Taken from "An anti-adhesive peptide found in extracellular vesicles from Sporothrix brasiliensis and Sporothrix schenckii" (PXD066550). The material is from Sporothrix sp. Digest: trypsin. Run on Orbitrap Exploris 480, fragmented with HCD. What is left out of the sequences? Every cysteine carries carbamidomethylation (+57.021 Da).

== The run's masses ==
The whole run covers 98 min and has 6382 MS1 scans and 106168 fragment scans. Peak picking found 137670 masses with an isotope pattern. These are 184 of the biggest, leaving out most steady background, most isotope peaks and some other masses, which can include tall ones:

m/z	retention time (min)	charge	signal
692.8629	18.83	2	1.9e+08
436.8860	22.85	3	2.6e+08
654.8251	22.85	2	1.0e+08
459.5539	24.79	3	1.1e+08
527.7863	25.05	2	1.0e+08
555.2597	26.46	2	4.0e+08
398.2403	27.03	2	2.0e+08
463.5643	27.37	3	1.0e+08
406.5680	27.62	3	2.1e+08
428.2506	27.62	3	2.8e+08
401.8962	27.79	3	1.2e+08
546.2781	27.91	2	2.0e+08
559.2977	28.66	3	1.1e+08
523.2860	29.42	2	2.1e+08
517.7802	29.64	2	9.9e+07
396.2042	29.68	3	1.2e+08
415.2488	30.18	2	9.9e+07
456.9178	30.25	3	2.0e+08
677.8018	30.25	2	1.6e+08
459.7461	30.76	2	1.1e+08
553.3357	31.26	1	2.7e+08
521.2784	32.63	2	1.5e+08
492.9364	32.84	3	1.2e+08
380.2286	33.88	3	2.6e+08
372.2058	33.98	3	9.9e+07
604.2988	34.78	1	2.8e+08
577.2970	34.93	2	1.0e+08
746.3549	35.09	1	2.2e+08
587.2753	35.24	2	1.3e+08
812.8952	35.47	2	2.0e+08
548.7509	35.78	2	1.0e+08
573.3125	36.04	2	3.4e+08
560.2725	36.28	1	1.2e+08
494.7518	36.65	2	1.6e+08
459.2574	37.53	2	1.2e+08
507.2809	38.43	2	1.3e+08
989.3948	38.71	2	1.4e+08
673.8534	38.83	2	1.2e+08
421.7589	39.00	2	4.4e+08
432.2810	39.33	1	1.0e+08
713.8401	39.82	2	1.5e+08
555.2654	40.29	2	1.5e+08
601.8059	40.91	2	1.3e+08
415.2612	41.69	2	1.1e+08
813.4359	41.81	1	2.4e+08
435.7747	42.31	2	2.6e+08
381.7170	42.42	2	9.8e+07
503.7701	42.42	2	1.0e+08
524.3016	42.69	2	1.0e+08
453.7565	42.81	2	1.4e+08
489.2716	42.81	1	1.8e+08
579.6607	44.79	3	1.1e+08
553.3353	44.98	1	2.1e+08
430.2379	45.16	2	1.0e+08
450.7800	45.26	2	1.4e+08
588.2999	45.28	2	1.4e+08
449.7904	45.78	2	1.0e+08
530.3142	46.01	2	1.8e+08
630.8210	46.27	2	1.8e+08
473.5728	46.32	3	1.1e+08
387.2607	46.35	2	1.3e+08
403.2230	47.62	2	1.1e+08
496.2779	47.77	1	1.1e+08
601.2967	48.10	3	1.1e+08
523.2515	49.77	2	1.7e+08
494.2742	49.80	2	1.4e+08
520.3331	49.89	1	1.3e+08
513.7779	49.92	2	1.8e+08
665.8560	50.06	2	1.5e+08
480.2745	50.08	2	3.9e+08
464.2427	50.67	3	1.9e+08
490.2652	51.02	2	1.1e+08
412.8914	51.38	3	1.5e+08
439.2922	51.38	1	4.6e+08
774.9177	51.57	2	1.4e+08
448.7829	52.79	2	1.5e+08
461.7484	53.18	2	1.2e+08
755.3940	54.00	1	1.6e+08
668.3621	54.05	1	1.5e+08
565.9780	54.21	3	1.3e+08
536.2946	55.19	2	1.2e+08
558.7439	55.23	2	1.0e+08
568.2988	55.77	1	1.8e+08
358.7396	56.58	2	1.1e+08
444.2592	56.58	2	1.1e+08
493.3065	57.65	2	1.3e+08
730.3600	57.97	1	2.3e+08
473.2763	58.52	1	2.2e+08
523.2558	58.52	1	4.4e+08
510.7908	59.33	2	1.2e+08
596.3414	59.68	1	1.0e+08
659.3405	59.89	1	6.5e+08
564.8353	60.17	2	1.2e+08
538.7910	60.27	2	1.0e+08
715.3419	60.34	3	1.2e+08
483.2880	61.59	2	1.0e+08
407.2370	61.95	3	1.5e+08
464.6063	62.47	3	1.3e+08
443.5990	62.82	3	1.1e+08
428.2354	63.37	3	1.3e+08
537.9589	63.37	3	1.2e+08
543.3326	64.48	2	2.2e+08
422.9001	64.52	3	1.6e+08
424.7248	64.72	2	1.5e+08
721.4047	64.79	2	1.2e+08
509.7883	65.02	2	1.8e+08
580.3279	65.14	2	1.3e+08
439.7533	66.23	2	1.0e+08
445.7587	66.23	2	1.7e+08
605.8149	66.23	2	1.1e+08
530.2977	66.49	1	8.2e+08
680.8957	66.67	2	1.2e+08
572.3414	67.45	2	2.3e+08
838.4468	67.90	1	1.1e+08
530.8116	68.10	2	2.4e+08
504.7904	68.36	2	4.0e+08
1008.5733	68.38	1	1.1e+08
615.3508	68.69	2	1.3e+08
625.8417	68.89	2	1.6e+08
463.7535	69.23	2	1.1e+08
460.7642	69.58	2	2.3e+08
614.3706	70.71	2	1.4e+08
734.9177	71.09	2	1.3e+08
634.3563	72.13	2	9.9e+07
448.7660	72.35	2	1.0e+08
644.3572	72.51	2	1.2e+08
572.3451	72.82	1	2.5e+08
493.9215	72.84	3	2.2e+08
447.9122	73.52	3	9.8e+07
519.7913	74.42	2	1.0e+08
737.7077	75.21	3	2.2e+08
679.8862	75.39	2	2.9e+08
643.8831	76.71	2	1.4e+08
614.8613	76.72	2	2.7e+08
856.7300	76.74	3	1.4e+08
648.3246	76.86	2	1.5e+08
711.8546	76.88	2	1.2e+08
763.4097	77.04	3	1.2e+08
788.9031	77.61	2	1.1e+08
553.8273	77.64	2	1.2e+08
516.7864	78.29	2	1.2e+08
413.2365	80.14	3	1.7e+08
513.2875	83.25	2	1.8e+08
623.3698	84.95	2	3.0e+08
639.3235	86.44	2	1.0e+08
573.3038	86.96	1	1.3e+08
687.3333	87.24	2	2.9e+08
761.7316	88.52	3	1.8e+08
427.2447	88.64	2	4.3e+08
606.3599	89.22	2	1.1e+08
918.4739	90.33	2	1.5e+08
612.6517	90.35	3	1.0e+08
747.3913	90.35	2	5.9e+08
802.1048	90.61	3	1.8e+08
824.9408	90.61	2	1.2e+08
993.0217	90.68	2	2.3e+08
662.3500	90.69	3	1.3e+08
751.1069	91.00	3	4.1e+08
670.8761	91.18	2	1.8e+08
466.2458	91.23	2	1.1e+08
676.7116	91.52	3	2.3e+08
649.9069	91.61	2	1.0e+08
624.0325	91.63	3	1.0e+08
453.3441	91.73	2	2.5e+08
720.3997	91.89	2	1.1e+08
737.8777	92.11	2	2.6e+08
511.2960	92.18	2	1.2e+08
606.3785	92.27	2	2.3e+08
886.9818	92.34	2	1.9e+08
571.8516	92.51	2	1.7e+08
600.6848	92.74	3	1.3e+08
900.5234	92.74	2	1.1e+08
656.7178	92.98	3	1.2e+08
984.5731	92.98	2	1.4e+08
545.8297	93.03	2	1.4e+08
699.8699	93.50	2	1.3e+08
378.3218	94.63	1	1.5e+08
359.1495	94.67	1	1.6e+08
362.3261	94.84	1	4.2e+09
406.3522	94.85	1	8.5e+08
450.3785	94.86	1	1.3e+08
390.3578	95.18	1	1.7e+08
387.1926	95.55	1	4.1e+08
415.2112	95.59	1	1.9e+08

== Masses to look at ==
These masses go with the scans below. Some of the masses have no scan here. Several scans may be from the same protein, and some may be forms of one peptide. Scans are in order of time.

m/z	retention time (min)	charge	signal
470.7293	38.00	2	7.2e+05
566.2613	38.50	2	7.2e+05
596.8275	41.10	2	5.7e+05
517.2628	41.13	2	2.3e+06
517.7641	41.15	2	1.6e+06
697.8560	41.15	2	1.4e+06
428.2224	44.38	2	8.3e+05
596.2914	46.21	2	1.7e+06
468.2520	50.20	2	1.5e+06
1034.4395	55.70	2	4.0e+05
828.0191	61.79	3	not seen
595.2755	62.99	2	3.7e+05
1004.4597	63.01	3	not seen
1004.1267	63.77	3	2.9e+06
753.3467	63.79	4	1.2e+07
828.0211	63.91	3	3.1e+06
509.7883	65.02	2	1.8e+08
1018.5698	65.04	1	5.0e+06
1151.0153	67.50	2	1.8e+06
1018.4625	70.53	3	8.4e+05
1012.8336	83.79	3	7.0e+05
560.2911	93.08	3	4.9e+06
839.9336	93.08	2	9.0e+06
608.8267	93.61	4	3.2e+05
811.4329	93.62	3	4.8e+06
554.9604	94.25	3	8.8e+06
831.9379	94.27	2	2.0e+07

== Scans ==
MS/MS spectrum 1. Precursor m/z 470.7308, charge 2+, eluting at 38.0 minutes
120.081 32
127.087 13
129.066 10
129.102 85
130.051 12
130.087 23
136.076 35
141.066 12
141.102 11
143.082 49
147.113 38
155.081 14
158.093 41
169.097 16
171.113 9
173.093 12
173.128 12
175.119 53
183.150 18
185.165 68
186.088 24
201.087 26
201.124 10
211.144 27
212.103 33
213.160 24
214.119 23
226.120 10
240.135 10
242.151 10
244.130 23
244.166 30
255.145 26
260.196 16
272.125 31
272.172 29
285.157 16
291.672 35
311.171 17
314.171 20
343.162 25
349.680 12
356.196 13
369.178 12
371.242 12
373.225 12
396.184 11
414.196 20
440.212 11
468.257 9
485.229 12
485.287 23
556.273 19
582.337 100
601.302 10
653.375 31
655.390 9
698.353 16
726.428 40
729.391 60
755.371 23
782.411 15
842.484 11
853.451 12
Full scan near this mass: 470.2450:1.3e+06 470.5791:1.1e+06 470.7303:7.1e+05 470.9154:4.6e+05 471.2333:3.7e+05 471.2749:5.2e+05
Fragment annotation: 120.081 F immonium; 129.102 y1-18; 130.087 y1-17; 136.076 Y immonium; 147.113 y1; 158.093 a2; 186.088 b2; 349.680 y6^2+; 601.302 y5; 698.353 y6; 755.371 y7
Match: NAGPGSYFK
Reliability: confident
Protein: AAA ATPase cdc48 (CDC48, A0ABP0BZE5, Sporothrix eucalyptigena)
Probable second peptide in the scan: AAAAEAAAEAPNVPR (3+), giving 143.082 b2; 175.119 y1; 214.119 b3; 272.172 y2; 285.157 b4; 371.242 y3; 414.196 b5; 485.287 y4; 556.273 b7; 582.337 y5; 653.375 y6; 853.451 y8

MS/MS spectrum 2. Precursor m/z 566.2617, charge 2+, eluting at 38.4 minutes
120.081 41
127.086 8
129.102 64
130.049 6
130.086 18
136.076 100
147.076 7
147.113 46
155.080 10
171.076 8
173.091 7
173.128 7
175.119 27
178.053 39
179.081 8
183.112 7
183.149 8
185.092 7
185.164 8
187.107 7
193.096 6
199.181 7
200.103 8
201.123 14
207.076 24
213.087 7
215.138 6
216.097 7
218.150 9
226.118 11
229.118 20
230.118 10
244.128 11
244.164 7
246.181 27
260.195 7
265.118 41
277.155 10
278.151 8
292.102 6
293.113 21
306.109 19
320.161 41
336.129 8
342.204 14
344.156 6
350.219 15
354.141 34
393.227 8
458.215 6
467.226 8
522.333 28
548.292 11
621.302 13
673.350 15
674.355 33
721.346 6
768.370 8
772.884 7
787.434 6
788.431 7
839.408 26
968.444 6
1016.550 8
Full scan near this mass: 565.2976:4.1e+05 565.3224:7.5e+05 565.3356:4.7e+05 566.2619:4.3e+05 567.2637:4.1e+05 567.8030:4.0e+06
Fragment annotation: 120.081 F immonium; 129.102 y1-18; 130.086 y1-17; 136.076 Y immonium; 147.113 y1; 265.118 a2; 278.151 y2; 293.113 b2; 344.156 internal-SQQ; 621.302 y5; 768.370 y6; 839.408 y7; 968.444 y8
Match: YEAFSQQMK
Reliability: confident
Protein: AAA ATPase cdc48 (CDC48, A0ABP0BZE5, Sporothrix eucalyptigena)

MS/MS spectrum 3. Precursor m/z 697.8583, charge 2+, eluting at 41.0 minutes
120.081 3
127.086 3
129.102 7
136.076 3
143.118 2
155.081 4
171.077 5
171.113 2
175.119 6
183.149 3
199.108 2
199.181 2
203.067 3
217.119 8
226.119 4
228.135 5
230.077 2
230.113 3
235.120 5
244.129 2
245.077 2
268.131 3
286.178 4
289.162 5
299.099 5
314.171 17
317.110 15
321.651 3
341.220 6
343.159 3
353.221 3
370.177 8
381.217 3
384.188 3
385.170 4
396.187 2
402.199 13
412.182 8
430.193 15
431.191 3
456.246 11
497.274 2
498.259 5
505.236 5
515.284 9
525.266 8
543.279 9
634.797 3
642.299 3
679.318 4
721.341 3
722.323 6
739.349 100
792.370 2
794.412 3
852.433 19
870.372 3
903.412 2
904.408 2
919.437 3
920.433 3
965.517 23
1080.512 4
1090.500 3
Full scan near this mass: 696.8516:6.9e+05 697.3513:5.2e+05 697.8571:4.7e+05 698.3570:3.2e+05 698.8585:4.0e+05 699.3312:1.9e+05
Fragment annotation: 143.118 internal-GI-28; 171.113 internal-GI; 175.119 y1; 203.067 b2; 228.135 internal-GGI; 230.077 internal-DGG; 235.120 internal-PH; 289.162 y2; 299.099 b4-18; 317.110 b4; 341.220 internal-GGIL; 343.159 internal-DGGI; 370.177 y6^2+; 402.199 a5; 412.182 b5-18; 430.193 b5; 505.236 y4; 515.284 a6; 525.266 b6-18; 543.279 b6; 642.299 y5; 721.341 y6-18; 722.323 y6-17; 739.349 y6; 852.433 y7; 965.517 y8
Match: SDGGILIPHSENR
Reliability: confident
Protein: 60S ribosomal protein L5 (RPL5, A0ABP0DZB0, Sporothrix epigloea)

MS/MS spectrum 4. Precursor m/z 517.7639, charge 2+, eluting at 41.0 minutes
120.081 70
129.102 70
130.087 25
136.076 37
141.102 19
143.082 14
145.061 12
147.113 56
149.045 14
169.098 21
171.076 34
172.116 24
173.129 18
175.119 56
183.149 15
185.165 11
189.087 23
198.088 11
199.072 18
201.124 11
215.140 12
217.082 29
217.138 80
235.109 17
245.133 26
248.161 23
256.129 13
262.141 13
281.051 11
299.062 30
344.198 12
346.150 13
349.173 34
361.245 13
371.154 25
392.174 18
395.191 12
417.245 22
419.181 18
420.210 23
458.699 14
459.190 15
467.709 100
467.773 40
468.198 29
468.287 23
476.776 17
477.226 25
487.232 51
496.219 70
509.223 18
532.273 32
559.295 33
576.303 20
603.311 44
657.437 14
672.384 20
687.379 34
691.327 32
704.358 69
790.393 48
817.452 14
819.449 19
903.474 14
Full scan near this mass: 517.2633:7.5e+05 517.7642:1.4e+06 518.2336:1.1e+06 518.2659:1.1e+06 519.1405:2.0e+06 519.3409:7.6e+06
Fragment annotation: 175.119 y1; 189.087 a2; 199.072 b2-18; 217.082 b2; 417.245 y3; 532.273 y4; 603.311 y5; 704.358 y6; 817.452 y7
Match: ESITADIER isolated at M+1
Reliability: confident
Protein: AAA ATPase cdc48 (CDC48, A0ABP0BZE5, Sporothrix eucalyptigena)

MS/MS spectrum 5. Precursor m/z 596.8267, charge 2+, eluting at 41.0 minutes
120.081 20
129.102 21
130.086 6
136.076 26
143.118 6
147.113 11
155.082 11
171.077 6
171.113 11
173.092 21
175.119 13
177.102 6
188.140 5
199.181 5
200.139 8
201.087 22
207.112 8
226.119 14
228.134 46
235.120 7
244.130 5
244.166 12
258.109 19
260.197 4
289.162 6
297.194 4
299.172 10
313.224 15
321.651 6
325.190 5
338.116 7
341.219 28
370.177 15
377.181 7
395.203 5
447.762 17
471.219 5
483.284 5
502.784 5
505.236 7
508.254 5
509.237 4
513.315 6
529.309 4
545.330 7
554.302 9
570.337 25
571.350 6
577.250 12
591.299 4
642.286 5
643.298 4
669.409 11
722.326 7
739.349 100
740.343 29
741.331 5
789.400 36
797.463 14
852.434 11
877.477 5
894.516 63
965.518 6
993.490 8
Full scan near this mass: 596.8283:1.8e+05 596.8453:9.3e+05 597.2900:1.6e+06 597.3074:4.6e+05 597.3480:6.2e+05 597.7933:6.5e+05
Relative to scan 3, the neutral mass is about 202.06 Da lighter. Shared peaks include that scan's y1, y2, y4, y6, y6^2+, y7 and y8. Moved by the same mass: that scan's b5 to 228.134 (b3 here), b6 to 341.219 (b4 here).
Fragment annotation: 175.119 y1; 200.139 a3; 228.134 b3; 289.162 y2; 313.224 a4; 321.651 y5^2+; 341.219 b4; 370.177 y6^2+; 505.236 y4; 722.326 y6-17; 739.349 y6; 852.434 y7; 965.518 y8
Match: GGILIPHSENR
Reliability: confident
Protein: 60S ribosomal protein L5 (RPL5, A0ABP0DZB0, Sporothrix epigloea)

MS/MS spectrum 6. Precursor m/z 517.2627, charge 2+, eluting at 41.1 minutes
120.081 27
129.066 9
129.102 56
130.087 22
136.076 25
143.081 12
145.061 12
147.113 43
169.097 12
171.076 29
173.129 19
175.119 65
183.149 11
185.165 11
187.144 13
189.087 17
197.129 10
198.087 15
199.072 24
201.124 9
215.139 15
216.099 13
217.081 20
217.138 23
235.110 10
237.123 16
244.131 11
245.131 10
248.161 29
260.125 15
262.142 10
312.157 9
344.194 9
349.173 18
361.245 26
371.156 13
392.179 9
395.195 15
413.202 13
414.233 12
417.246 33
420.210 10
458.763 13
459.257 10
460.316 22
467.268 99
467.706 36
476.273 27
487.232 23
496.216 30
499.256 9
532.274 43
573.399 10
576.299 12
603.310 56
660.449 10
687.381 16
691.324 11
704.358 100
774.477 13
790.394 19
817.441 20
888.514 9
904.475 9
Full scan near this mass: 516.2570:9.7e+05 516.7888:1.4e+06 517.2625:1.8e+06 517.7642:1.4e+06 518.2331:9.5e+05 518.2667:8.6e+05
Fragment annotation: 175.119 y1; 189.087 a2; 199.072 b2-18; 217.081 b2; 312.157 b3-18; 413.202 b4-18; 417.246 y3; 532.274 y4; 603.310 y5; 704.358 y6; 817.441 y7; 904.475 y8
Match: ESITADIER
Reliability: confident
Protein: AAA ATPase cdc48 (CDC48, A0ABP0BZE5, Sporothrix eucalyptigena)

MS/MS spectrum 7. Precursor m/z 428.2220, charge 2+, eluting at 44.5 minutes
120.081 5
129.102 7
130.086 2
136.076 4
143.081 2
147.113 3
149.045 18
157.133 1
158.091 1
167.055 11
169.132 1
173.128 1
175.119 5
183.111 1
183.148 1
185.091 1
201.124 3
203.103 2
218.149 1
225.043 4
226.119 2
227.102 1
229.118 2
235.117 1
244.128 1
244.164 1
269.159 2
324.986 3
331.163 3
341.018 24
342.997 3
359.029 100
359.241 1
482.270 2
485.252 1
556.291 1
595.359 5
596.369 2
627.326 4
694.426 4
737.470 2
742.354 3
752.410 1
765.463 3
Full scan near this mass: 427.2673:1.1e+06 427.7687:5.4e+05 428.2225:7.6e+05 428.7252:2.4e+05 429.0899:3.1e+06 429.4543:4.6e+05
Fragment annotation: 120.081 F immonium; 136.076 Y immonium; 158.091 y1-17; 175.119 y1; 201.124 a2; 229.118 b2; 485.252 y3; 556.291 y4; 627.326 y5; 742.354 y6
Match: LDAAFYR
Reliability: fairly confident
Protein: Aspartokinase (HOM3, A0ABP0AYP9, Sporothrix eucalyptigena)

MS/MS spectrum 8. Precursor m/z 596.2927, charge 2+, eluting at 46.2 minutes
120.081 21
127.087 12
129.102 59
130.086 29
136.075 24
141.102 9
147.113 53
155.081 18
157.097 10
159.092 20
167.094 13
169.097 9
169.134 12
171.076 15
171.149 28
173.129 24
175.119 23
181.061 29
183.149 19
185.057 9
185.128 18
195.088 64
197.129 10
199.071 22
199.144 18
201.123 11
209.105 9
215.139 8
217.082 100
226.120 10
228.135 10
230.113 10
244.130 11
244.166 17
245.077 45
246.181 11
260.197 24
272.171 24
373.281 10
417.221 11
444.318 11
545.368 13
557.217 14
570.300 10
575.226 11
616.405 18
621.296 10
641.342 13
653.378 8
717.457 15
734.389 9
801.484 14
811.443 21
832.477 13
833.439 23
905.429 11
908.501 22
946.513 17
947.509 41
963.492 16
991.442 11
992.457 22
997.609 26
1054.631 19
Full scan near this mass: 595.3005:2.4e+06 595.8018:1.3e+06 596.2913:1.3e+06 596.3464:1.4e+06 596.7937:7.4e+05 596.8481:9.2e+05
Fragment annotation: 129.102 y1-18; 130.086 y1-17; 147.113 y1; 217.082 a2; 226.120 internal-ATA-18; 244.130 internal-ATA; 245.077 b2; 260.197 y2; 373.281 y3; 444.318 y4; 545.368 y5; 616.405 y6; 717.457 y7; 832.477 y8; 947.509 y9
Match: DEDDTATAILK
Reliability: confident
Protein: AAA ATPase cdc48 (CDC48, A0ABP0BZE5, Sporothrix eucalyptigena)

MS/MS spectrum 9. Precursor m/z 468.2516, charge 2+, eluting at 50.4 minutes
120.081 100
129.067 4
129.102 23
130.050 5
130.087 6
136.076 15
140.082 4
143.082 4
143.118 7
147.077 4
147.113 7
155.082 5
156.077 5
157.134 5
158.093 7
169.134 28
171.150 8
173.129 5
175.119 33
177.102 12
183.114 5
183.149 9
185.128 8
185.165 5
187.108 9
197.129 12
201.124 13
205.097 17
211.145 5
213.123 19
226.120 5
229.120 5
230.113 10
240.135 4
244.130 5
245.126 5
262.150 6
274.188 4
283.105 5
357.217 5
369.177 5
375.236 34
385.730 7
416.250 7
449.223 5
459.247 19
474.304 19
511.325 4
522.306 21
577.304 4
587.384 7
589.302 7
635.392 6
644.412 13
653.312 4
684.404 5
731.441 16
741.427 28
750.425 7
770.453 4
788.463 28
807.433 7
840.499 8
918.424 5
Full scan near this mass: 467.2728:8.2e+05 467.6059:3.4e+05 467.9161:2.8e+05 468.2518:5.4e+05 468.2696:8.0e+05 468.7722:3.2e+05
Fragment annotation: 120.081 F immonium; 158.093 a2; 175.119 y1; 274.188 y2; 283.105 b3-18; 375.236 y3; 459.247 parent-18^2+; 522.306 y4; 635.392 y5; 750.425 y6; 807.433 y7
Match: QGDLFTVR
Reliability: confident
Protein: AAA ATPase cdc48 (CDC48, A0ABP0BZE5, Sporothrix eucalyptigena)

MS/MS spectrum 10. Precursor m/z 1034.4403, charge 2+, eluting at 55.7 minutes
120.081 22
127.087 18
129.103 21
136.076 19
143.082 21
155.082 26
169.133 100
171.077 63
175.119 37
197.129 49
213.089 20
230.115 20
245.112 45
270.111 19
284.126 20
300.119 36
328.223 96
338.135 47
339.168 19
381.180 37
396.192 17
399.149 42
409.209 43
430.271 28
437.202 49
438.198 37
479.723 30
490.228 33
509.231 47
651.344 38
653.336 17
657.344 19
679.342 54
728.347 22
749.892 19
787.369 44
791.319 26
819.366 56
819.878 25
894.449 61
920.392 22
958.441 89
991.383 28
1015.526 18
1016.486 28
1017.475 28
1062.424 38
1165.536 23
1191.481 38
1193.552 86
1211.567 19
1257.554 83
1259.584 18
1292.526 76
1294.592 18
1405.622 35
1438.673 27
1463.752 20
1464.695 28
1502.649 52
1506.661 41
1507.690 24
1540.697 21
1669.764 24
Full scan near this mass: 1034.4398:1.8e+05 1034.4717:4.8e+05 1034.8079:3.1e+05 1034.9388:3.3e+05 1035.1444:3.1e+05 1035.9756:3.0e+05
Fragment annotation: 136.076 Y immonium; 175.119 y1; 213.089 b2; 270.111 b3; 399.149 b4; 490.228 y4; 791.319 y7; 991.383 y9; 1062.424 y10; 1191.481 y11; 1292.526 y12; 1405.622 y13; 1506.661 y14
Match: PDGEYTLTEAAEGEDGEER
Reliability: confident
Protein: 60S ribosomal protein L5 (RPL5, A0ABP0DZB0, Sporothrix epigloea)

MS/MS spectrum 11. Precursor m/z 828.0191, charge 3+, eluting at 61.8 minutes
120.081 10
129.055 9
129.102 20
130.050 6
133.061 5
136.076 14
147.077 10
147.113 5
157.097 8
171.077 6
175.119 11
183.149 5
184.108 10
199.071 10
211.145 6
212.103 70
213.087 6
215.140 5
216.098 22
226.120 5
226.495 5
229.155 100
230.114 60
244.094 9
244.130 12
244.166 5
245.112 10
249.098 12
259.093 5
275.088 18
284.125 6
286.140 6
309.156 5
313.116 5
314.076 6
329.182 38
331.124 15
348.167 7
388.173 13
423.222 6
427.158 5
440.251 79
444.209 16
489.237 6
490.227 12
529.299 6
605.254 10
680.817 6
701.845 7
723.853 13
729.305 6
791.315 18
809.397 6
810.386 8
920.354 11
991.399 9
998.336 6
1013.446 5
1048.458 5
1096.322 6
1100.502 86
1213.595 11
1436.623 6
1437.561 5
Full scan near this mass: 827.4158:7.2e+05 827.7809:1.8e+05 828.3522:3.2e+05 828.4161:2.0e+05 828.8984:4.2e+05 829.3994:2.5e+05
Against scan 10, this peptide measures about 414.17 Da heavier. The peaks in common include that scan's y1, y4, y7 and y9.
Fragment annotation: 129.102 a2; 136.076 Y immonium; 157.097 b2; 175.119 y1; 286.140 b3; 490.227 y4; 605.254 y5; 791.315 y7; 920.354 y8; 991.399 y9
Match: GVEEPDGEYTLTEAAEGEDGEER
Reliability: fairly confident
Protein: 60S ribosomal protein L5 (RPL5, A0ABP0DZB0, Sporothrix epigloea)

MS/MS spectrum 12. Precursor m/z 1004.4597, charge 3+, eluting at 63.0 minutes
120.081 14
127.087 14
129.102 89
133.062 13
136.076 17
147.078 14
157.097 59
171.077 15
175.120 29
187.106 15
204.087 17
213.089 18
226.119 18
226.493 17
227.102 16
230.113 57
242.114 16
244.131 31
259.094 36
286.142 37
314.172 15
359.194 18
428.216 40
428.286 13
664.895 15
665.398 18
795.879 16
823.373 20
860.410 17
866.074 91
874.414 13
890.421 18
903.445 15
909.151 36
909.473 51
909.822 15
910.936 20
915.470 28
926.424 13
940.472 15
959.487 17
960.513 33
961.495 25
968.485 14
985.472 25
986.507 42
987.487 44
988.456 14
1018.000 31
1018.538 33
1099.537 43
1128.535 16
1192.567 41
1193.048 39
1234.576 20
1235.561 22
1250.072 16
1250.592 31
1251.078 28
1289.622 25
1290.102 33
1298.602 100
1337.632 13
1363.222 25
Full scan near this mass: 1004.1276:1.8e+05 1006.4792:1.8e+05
Fragment annotation: 120.081 F immonium; 129.102 a2; 136.076 Y immonium; 157.097 b2; 286.142 b3; 795.879 y14^2+; 860.410 y15^2+; 910.936 y16^2+; 1018.000 y18^2+; 1018.538 y8; 1099.537 y19^2+; 1192.567 y21^2+; 1250.072 y22^2+; 1289.622 y23-18^2+; 1290.102 y23-17^2+; 1298.602 y23^2+
Match: GVEEPDGEYTLTEAAEGEDGEERRPFK isolated at M+1
Reliability: fairly confident
Protein: 60S ribosomal protein L5 (RPL5, A0ABP0DZB0, Sporothrix epigloea)

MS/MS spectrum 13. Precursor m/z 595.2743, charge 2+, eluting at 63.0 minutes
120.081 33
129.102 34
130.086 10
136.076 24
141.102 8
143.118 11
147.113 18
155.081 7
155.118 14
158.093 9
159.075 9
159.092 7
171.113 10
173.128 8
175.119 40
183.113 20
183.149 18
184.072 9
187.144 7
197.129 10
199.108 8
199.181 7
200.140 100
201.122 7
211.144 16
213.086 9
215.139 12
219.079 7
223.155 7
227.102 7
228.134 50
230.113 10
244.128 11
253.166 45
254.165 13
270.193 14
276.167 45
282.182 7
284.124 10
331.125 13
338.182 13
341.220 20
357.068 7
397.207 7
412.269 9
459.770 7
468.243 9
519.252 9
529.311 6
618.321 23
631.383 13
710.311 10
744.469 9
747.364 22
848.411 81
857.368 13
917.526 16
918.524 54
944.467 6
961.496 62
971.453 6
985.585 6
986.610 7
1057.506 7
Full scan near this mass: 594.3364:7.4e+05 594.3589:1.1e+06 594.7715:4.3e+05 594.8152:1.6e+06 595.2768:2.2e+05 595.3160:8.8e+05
Fragment annotation: 120.081 F immonium; 136.076 Y immonium; 158.093 y1-17; 175.119 y1; 219.079 b2; 338.182 y2; 710.311 y5
Match: MSLFEQDYR isolated at M+1
Reliability: fairly confident
Protein: Mitogen-activated protein kinase adapter protein MST50 (MTS50, A0ABP0CGI9, Sporothrix eucalyptigena)

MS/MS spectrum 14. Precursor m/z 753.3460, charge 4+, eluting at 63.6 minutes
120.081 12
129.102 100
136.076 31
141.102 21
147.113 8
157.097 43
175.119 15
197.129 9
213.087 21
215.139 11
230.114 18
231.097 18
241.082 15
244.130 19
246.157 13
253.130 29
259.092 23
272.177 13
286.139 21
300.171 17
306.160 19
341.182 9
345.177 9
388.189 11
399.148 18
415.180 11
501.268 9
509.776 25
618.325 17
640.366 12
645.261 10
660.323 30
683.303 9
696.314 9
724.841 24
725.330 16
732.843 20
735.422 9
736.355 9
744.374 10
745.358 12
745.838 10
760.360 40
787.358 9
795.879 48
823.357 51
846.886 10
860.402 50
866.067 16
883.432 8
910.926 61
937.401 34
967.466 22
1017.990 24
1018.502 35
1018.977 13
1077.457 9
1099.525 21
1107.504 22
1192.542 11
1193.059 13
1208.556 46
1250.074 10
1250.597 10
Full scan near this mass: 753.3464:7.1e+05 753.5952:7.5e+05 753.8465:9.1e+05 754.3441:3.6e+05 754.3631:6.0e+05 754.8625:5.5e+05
Fragment annotation: 120.081 F immonium; 129.102 a2; 136.076 Y immonium; 147.113 y1; 157.097 b2; 197.129 internal-TL-18; 213.087 internal-PD; 215.139 internal-TL; 231.097 internal-TE; 241.082 internal-EE-18; 259.092 internal-EE; 286.139 b3; 399.148 internal-EPDG; 415.180 b4; 501.268 y8-17^2+; 509.776 y8^2+; 660.323 y11^2+; 724.841 y12^2+; 760.360 y13^2+; 787.358 y14-17^2+; 795.879 y14^2+; 860.402 y15^2+; 866.067 y23^3+; 910.926 y16^2+; 967.466 y17^2+; 1017.990 y18^2+; 1099.525 y19^2+; 1192.542 y21^2+; 1250.074 y22^2+
Match: GVEEPDGEYTLTEAAEGEDGEERRPFK
Reliability: confident
Protein: 60S ribosomal protein L5 (RPL5, A0ABP0DZB0, Sporothrix epigloea)

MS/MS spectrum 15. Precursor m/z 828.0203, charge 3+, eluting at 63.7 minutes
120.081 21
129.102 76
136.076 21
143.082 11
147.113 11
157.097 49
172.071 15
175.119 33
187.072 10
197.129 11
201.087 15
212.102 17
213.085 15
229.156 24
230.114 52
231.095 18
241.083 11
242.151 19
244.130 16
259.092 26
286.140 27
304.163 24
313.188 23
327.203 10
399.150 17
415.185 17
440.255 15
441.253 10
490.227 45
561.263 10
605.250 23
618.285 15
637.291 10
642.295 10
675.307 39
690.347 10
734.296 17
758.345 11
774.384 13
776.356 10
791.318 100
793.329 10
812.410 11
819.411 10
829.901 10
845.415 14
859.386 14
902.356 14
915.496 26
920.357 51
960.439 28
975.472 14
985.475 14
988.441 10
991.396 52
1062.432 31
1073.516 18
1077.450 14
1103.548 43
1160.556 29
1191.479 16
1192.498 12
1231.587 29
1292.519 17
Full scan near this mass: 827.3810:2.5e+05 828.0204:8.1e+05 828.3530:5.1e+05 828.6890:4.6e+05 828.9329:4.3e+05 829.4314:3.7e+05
Same precursor as scan 11, but 2 min later. Shared peaks include scan 11's b2, b3, y1, y4, y5, y7, y8 and y9.
Fragment annotation: 129.102 a2; 136.076 Y immonium; 143.082 internal-AA; 157.097 b2; 175.119 y1; 187.072 internal-GE; 201.087 internal-EA; 241.083 internal-EE-18; 259.092 internal-EE; 286.140 b3; 304.163 y2; 399.150 internal-EPDG; 415.185 b4; 490.227 y4; 605.250 y5; 734.296 y6; 791.318 y7; 902.356 y8-18; 920.357 y8; 991.396 y9; 1062.432 y10; 1077.450 b10; 1191.479 y11; 1292.519 y12
Match: GVEEPDGEYTLTEAAEGEDGEER
Reliability: confident
Protein: 60S ribosomal protein L5 (RPL5, A0ABP0DZB0, Sporothrix epigloea)

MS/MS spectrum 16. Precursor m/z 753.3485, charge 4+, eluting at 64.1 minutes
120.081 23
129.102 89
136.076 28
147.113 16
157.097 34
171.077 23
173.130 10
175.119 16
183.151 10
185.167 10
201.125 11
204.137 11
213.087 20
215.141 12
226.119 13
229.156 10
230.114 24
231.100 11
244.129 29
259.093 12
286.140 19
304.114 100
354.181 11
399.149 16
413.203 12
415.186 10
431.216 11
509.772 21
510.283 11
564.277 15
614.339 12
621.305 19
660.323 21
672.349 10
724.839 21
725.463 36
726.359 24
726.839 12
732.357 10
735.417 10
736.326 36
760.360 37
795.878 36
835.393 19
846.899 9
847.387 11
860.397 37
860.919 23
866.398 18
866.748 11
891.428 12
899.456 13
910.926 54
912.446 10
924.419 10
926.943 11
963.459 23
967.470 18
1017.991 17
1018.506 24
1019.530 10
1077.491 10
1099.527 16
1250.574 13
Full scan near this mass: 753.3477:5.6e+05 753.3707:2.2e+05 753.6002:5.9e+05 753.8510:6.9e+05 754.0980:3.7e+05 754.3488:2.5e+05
The same precursor as scan 14. Recurring here: that scan's y12^2+, y13^2+, y14^2+, y15^2+, y16^2+, y17^2+, y18^2+ and y19^2+.
Fragment annotation: 120.081 F immonium; 129.102 a2; 136.076 Y immonium; 147.113 y1; 157.097 b2; 286.140 b3; 399.149 internal-EPDG; 415.186 b4; 509.772 y8^2+; 660.323 y11^2+; 724.839 y12^2+; 760.360 y13^2+; 795.878 y14^2+; 860.397 y15^2+; 910.926 y16^2+; 967.470 y17^2+; 1017.991 y18^2+; 1099.527 y19^2+
Match: GVEEPDGEYTLTEAAEGEDGEERRPFK
Reliability: confident
Protein: 60S ribosomal protein L5 (RPL5, A0ABP0DZB0, Sporothrix epigloea)

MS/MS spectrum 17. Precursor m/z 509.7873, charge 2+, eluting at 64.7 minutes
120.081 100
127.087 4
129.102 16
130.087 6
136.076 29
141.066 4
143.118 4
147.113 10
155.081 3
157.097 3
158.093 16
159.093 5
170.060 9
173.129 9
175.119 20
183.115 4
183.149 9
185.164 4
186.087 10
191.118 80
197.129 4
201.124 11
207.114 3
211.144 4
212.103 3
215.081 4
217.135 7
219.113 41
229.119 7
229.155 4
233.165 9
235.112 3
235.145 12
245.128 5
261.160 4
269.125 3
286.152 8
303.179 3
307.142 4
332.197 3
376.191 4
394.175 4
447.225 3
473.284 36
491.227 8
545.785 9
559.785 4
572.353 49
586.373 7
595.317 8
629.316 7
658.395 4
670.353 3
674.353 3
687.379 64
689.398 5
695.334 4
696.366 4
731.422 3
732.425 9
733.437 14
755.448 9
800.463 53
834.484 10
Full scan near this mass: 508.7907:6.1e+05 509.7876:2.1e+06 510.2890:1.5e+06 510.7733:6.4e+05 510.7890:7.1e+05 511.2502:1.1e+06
Fragment annotation: 120.081 F immonium; 129.102 internal-VG-28; 157.097 internal-VG; 158.093 y1-17; 175.119 y1; 191.118 a2; 201.124 internal-LD-28; 219.113 b2; 229.119 internal-LD; 233.165 internal-FL-28; 261.160 internal-FL; 286.152 y2-17; 303.179 y2; 332.197 b3; 447.225 b4; 473.284 y4; 572.353 y5; 670.353 y6-17; 687.379 y6; 800.463 y7
Match: AFLDVGLQR
Reliability: confident
Protein: 60S ribosomal protein L5 (RPL5, A0ABP0DZB0, Sporothrix epigloea)

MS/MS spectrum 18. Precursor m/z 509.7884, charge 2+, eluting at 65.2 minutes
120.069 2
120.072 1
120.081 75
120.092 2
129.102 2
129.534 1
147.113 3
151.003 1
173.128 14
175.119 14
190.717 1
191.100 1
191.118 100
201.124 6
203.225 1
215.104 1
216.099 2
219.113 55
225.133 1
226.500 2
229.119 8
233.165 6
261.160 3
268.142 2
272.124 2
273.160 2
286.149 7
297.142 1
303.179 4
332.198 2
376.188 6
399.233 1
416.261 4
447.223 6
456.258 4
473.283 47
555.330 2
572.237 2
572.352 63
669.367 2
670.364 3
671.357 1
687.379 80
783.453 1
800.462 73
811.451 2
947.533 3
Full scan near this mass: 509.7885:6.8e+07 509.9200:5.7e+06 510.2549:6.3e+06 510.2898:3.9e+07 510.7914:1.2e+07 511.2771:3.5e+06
The same precursor as scan 17. Shared peaks include scan 17's b3, b4, y1, y2, y4, y5, y6 and y7.
Fragment annotation: 120.081 F immonium; 175.119 y1; 191.118 a2; 201.124 internal-LD-28; 215.104 internal-DV; 219.113 b2; 229.119 internal-LD; 233.165 internal-FL-28; 261.160 internal-FL; 272.124 internal-DVG; 286.149 y2-17; 303.179 y2; 332.198 b3; 376.188 internal-FLD; 399.233 y3-17; 416.261 y3; 447.223 b4; 456.258 y4-17; 473.283 y4; 555.330 y5-17; 572.352 y5; 669.367 y6-18; 687.379 y6; 800.462 y7; 947.533 y8
Match: AFLDVGLQR
Reliability: confident
Protein: 60S ribosomal protein L5 (RPL5, A0ABP0DZB0, Sporothrix epigloea)

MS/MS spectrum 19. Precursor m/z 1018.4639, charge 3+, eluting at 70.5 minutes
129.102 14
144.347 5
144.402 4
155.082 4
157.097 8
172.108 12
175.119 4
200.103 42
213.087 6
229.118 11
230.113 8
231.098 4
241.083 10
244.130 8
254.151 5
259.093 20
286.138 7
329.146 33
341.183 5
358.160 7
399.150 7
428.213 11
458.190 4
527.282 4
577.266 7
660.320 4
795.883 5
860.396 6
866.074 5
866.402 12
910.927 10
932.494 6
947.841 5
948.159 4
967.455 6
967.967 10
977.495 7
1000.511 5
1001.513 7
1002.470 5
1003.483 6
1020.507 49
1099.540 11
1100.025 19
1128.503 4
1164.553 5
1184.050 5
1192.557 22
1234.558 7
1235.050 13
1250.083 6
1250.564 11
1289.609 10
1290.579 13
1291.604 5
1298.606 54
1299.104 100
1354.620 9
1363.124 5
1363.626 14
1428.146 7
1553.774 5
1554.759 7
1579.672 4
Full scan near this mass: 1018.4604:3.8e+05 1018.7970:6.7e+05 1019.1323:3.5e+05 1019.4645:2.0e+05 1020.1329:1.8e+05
Fragment annotation: 129.102 y1-18; 172.108 a2; 200.103 b2; 329.146 b3; 358.160 internal-VEE; 399.150 internal-EPDG; 458.190 b4; 660.320 y11^2+; 795.883 y14^2+; 860.396 y15^2+; 910.927 y16^2+; 967.455 y17^2+; 1001.513 y8-17; 1099.540 y19^2+; 1184.050 y21-17^2+; 1192.557 y21^2+; 1250.083 y22^2+; 1289.609 y23-18^2+; 1298.606 y23^2+; 1299.104 y23^2+ M+1; 1354.620 y24-17^2+; 1363.124 y24^2+; 1363.626 y24^2+ M+1
Match: [Carbamyl]-GVEEPDGEYTLTEAAEGEDGEERRPFK
Reliability: doubtful
Protein: 60S ribosomal protein L5 (RPL5, A0ABP0DZB0, Sporothrix epigloea), if the peptide is right

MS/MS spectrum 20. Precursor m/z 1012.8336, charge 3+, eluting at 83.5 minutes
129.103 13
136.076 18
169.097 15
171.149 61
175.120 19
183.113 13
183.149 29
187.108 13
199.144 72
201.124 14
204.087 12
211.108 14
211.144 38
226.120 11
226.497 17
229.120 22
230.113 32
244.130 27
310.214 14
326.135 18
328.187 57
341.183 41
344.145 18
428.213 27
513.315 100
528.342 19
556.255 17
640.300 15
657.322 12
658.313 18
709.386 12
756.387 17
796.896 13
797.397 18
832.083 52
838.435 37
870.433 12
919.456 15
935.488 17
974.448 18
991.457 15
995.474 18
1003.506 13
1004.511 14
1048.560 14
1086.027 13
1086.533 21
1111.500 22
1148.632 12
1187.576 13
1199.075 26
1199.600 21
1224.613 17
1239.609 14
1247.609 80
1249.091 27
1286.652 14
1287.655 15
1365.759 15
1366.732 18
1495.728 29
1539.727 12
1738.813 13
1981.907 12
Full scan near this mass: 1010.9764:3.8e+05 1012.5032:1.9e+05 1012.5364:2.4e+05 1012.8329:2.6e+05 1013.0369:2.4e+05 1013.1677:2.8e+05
Fragment annotation: 136.076 Y immonium; 171.149 a2; 175.120 y1; 199.144 b2; 326.135 internal-EVD-18; 328.187 b3; 344.145 internal-EVD; 513.315 y4; 556.255 y9^2+; 657.322 internal-PPEYGI; 919.456 y16^2+; 974.448 y8; 1004.511 y18^2+; 1086.027 y19^2+; 1086.533 y19^2+ M+1; 1111.500 y9; 1199.075 y21^2+; 1247.609 y22^2+; 1539.727 y13; 1738.813 y15
Match: VVEVDPPEYGIVAQDTVIHCEGDPIQR isolated at M+1
Reliability: confident
Protein: AAA ATPase cdc48 (CDC48, A0ABP0BZE5, Sporothrix eucalyptigena)

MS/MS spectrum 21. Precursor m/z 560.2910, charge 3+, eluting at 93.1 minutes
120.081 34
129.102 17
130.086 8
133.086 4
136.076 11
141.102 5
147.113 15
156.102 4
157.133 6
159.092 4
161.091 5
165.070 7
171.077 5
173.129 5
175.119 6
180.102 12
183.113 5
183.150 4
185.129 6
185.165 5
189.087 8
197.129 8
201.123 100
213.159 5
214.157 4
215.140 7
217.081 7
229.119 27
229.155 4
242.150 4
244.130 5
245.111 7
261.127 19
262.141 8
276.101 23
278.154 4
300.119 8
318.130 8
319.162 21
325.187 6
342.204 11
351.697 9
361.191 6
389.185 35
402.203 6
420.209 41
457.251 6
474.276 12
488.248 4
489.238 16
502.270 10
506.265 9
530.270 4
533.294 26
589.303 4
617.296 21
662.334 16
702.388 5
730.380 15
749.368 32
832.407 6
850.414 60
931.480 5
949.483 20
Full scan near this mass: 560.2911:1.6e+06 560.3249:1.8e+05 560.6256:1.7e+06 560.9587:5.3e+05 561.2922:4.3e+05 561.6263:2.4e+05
Fragment annotation: 129.102 y1-18; 130.086 y1-17; 147.113 y1; 161.091 internal-TS-28; 171.077 internal-TS-18; 185.165 internal-IV-28; 189.087 internal-TS; 197.129 internal-IT-18; 201.123 a2; 213.159 internal-IV; 214.157 internal-QI-28; 215.140 internal-IT; 217.081 internal-SE; 229.119 b2; 242.150 internal-QI; 244.130 y2-18; 245.111 y2-17; 261.127 internal-IM[Oxidation]; 262.141 y2; 276.101 internal-M[Oxidation]Q; 300.119 internal-TSE-18; 318.130 internal-TSE; 319.162 y3; 342.204 b3; 389.185 internal-IM[Oxidation]Q; 420.209 y4; 489.238 b4; 502.270 internal-IIM[Oxidation]Q; 533.294 y5; 589.303 a5; 617.296 b5; 662.334 y6; 702.388 a6; 730.380 b6; 749.368 y7; 832.407 y8-18; 850.414 y8; 931.480 y9-18; 949.483 y9
Match: DIIM[Oxidation]QIVTSEITGDK
Reliability: confident
Protein: 60S ribosomal protein L5 (RPL5, A0ABP0DZB0, Sporothrix epigloea)

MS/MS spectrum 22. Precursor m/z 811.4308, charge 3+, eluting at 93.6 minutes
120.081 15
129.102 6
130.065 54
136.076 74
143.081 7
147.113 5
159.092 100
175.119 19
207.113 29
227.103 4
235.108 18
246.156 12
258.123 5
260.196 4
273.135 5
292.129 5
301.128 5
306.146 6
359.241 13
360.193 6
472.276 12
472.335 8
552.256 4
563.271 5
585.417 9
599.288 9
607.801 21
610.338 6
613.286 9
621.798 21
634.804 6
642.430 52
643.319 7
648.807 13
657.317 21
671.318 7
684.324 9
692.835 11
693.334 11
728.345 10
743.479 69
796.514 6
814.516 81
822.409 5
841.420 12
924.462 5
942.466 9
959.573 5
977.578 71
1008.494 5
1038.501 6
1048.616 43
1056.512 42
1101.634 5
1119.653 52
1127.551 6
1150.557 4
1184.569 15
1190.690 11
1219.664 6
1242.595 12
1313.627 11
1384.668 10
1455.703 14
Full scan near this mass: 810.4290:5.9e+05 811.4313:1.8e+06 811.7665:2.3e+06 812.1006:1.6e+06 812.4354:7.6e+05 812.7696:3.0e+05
Fragment annotation: 136.076 Y immonium; 143.081 internal-AA; 159.092 W immonium; 175.119 y1; 207.113 a2; 235.108 b2; 246.156 y2; 258.123 internal-WA; 273.135 internal-NW-28; 292.129 b3; 301.128 internal-NW; 306.146 internal-AAY; 359.241 y3; 613.286 b11-17^2+; 621.798 b11^2+; 642.430 y6; 643.319 a6; 648.807 b12-17^2+; 657.317 b12^2+; 671.318 b6; 684.324 b13-17^2+; 692.835 b13^2+; 693.334 b13^2+ M+1; 743.479 y7; 814.516 y8; 841.420 b8; 924.462 b9-18; 942.466 b9; 959.573 y9-18; 977.578 y9; 1038.501 b10-18; 1048.616 y10; 1056.512 b10; 1101.634 y11-18; 1119.653 y11; 1190.690 y12; 1242.595 b11; 1313.627 b12; 1384.668 b13; 1455.703 b14
Match: AYGIEHGLTNWAAAYATGLLIAR
Reliability: confident
Protein: 60S ribosomal protein L5 (RPL5, A0ABP0DZB0, Sporothrix epigloea)

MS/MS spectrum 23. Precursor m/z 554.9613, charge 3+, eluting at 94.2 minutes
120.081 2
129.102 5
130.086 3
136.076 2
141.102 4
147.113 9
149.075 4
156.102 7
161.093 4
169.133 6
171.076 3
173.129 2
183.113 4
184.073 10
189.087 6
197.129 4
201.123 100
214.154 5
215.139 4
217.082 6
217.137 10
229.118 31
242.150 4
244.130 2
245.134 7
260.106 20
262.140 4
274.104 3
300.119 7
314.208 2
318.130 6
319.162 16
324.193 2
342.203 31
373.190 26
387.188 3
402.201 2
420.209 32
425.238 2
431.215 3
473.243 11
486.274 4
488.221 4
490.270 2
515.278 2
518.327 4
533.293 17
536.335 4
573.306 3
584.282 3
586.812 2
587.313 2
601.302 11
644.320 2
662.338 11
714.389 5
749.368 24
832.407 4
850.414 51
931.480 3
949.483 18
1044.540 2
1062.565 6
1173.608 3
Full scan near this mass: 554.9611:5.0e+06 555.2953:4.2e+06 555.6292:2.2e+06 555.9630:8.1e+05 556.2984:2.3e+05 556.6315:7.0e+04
Relative to scan 21, the neutral mass is about 15.99 Da lighter. The peaks in common include scan 21's y2, y3, y4, y5, y6, y7, y8 and y9. Moved by the same mass: scan 21's b4 to 473.243, b5 to 601.302, b6 to 714.389.
Fragment annotation: 129.102 y1-18; 130.086 y1-17; 147.113 y1; 161.093 internal-TS-28; 171.076 internal-TS-18; 189.087 internal-TS; 197.129 internal-IT-18; 201.123 a2; 214.154 internal-QI-28; 215.139 internal-IT; 217.082 internal-SE; 217.137 internal-IM-28; 229.118 b2; 242.150 internal-QI; 244.130 y2-18; 245.134 internal-IM; 260.106 internal-MQ; 262.140 y2; 274.104 internal-TGD; 300.119 internal-TSE-18; 314.208 a3; 318.130 internal-TSE; 319.162 y3; 324.193 b3-18; 342.203 b3; 373.190 internal-IMQ; 387.188 internal-ITGD; 402.201 y4-18; 420.209 y4; 431.215 internal-TSEI; 473.243 b4; 486.274 internal-IIMQ; 515.278 y5-18; 533.293 y5; 573.306 a5; 586.812 y11-18^2+; 587.313 y11-18^2+ M+1; 601.302 b5; 644.320 y6-18; 662.338 y6; 714.389 b6; 749.368 y7; 832.407 y8-18; 850.414 y8; 931.480 y9-18; 949.483 y9; 1062.565 y10; 1173.608 y11-17
Match: DIIMQIVTSEITGDK
Reliability: confident
Protein: 60S ribosomal protein L5 (RPL5, A0ABP0DZB0, Sporothrix epigloea)

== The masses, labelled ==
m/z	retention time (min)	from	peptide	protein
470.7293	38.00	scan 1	NAGPGSYFK	CDC48
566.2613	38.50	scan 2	YEAFSQQMK	CDC48
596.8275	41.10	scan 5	GGILIPHSENR	RPL5
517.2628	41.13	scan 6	ESITADIER	CDC48
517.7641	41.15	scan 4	ESITADIER isolated at M+1	CDC48
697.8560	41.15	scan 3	SDGGILIPHSENR	RPL5
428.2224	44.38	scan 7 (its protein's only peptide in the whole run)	LDAAFYR	HOM3 (rests on one peptide)
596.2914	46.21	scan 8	DEDDTATAILK	CDC48
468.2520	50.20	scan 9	QGDLFTVR	CDC48
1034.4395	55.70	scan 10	PDGEYTLTEAAEGEDGEER	RPL5
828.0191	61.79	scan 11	GVEEPDGEYTLTEAAEGEDGEER	RPL5
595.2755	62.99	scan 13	MSLFEQDYR isolated at M+1	MTS50
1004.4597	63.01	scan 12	GVEEPDGEYTLTEAAEGEDGEERRPFK isolated at M+1	RPL5
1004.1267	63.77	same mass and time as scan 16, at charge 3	GVEEPDGEYTLTEAAEGEDGEERRPFK	RPL5
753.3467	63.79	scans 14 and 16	GVEEPDGEYTLTEAAEGEDGEERRPFK	RPL5
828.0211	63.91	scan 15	GVEEPDGEYTLTEAAEGEDGEER	RPL5
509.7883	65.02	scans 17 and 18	AFLDVGLQR	RPL5
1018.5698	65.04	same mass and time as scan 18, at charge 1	AFLDVGLQR	RPL5
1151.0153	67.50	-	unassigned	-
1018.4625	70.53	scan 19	[Carbamyl]-GVEEPDGEYTLTEAAEGEDGEERRPFK (only a guess)	RPL5, if the peptide is right
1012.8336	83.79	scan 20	VVEVDPPEYGIVAQDTVIHCEGDPIQR isolated at M+1	CDC48
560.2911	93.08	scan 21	DIIM[Oxidation]QIVTSEITGDK	RPL5
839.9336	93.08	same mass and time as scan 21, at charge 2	DIIM[Oxidation]QIVTSEITGDK	RPL5
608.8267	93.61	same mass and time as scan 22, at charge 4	AYGIEHGLTNWAAAYATGLLIAR	RPL5
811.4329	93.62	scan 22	AYGIEHGLTNWAAAYATGLLIAR	RPL5
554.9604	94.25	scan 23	DIIMQIVTSEITGDK	RPL5
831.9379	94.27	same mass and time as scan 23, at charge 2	DIIMQIVTSEITGDK	RPL5

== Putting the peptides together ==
- Scans 1, 2, 4, 6, 8, 9 and 20: 6 peptides of AAA ATPase cdc48 (CDC48, A0ABP0BZE5, Sporothrix eucalyptigena). These scans cover residues 28-38, 168-175, 185-211, 722-730 and 778-795 of its 828 residues.
- Scans 3, 5, 10, 11, 12, 14, 15, 16, 17, 18, 21, 22 and 23: 8 peptides of 60S ribosomal protein L5 (RPL5, A0ABP0DZB0, Sporothrix epigloea). These scans cover residues 59-73, 85-107, 121-156 and 171-183 of its 302 residues. Scan 19 may belong here too.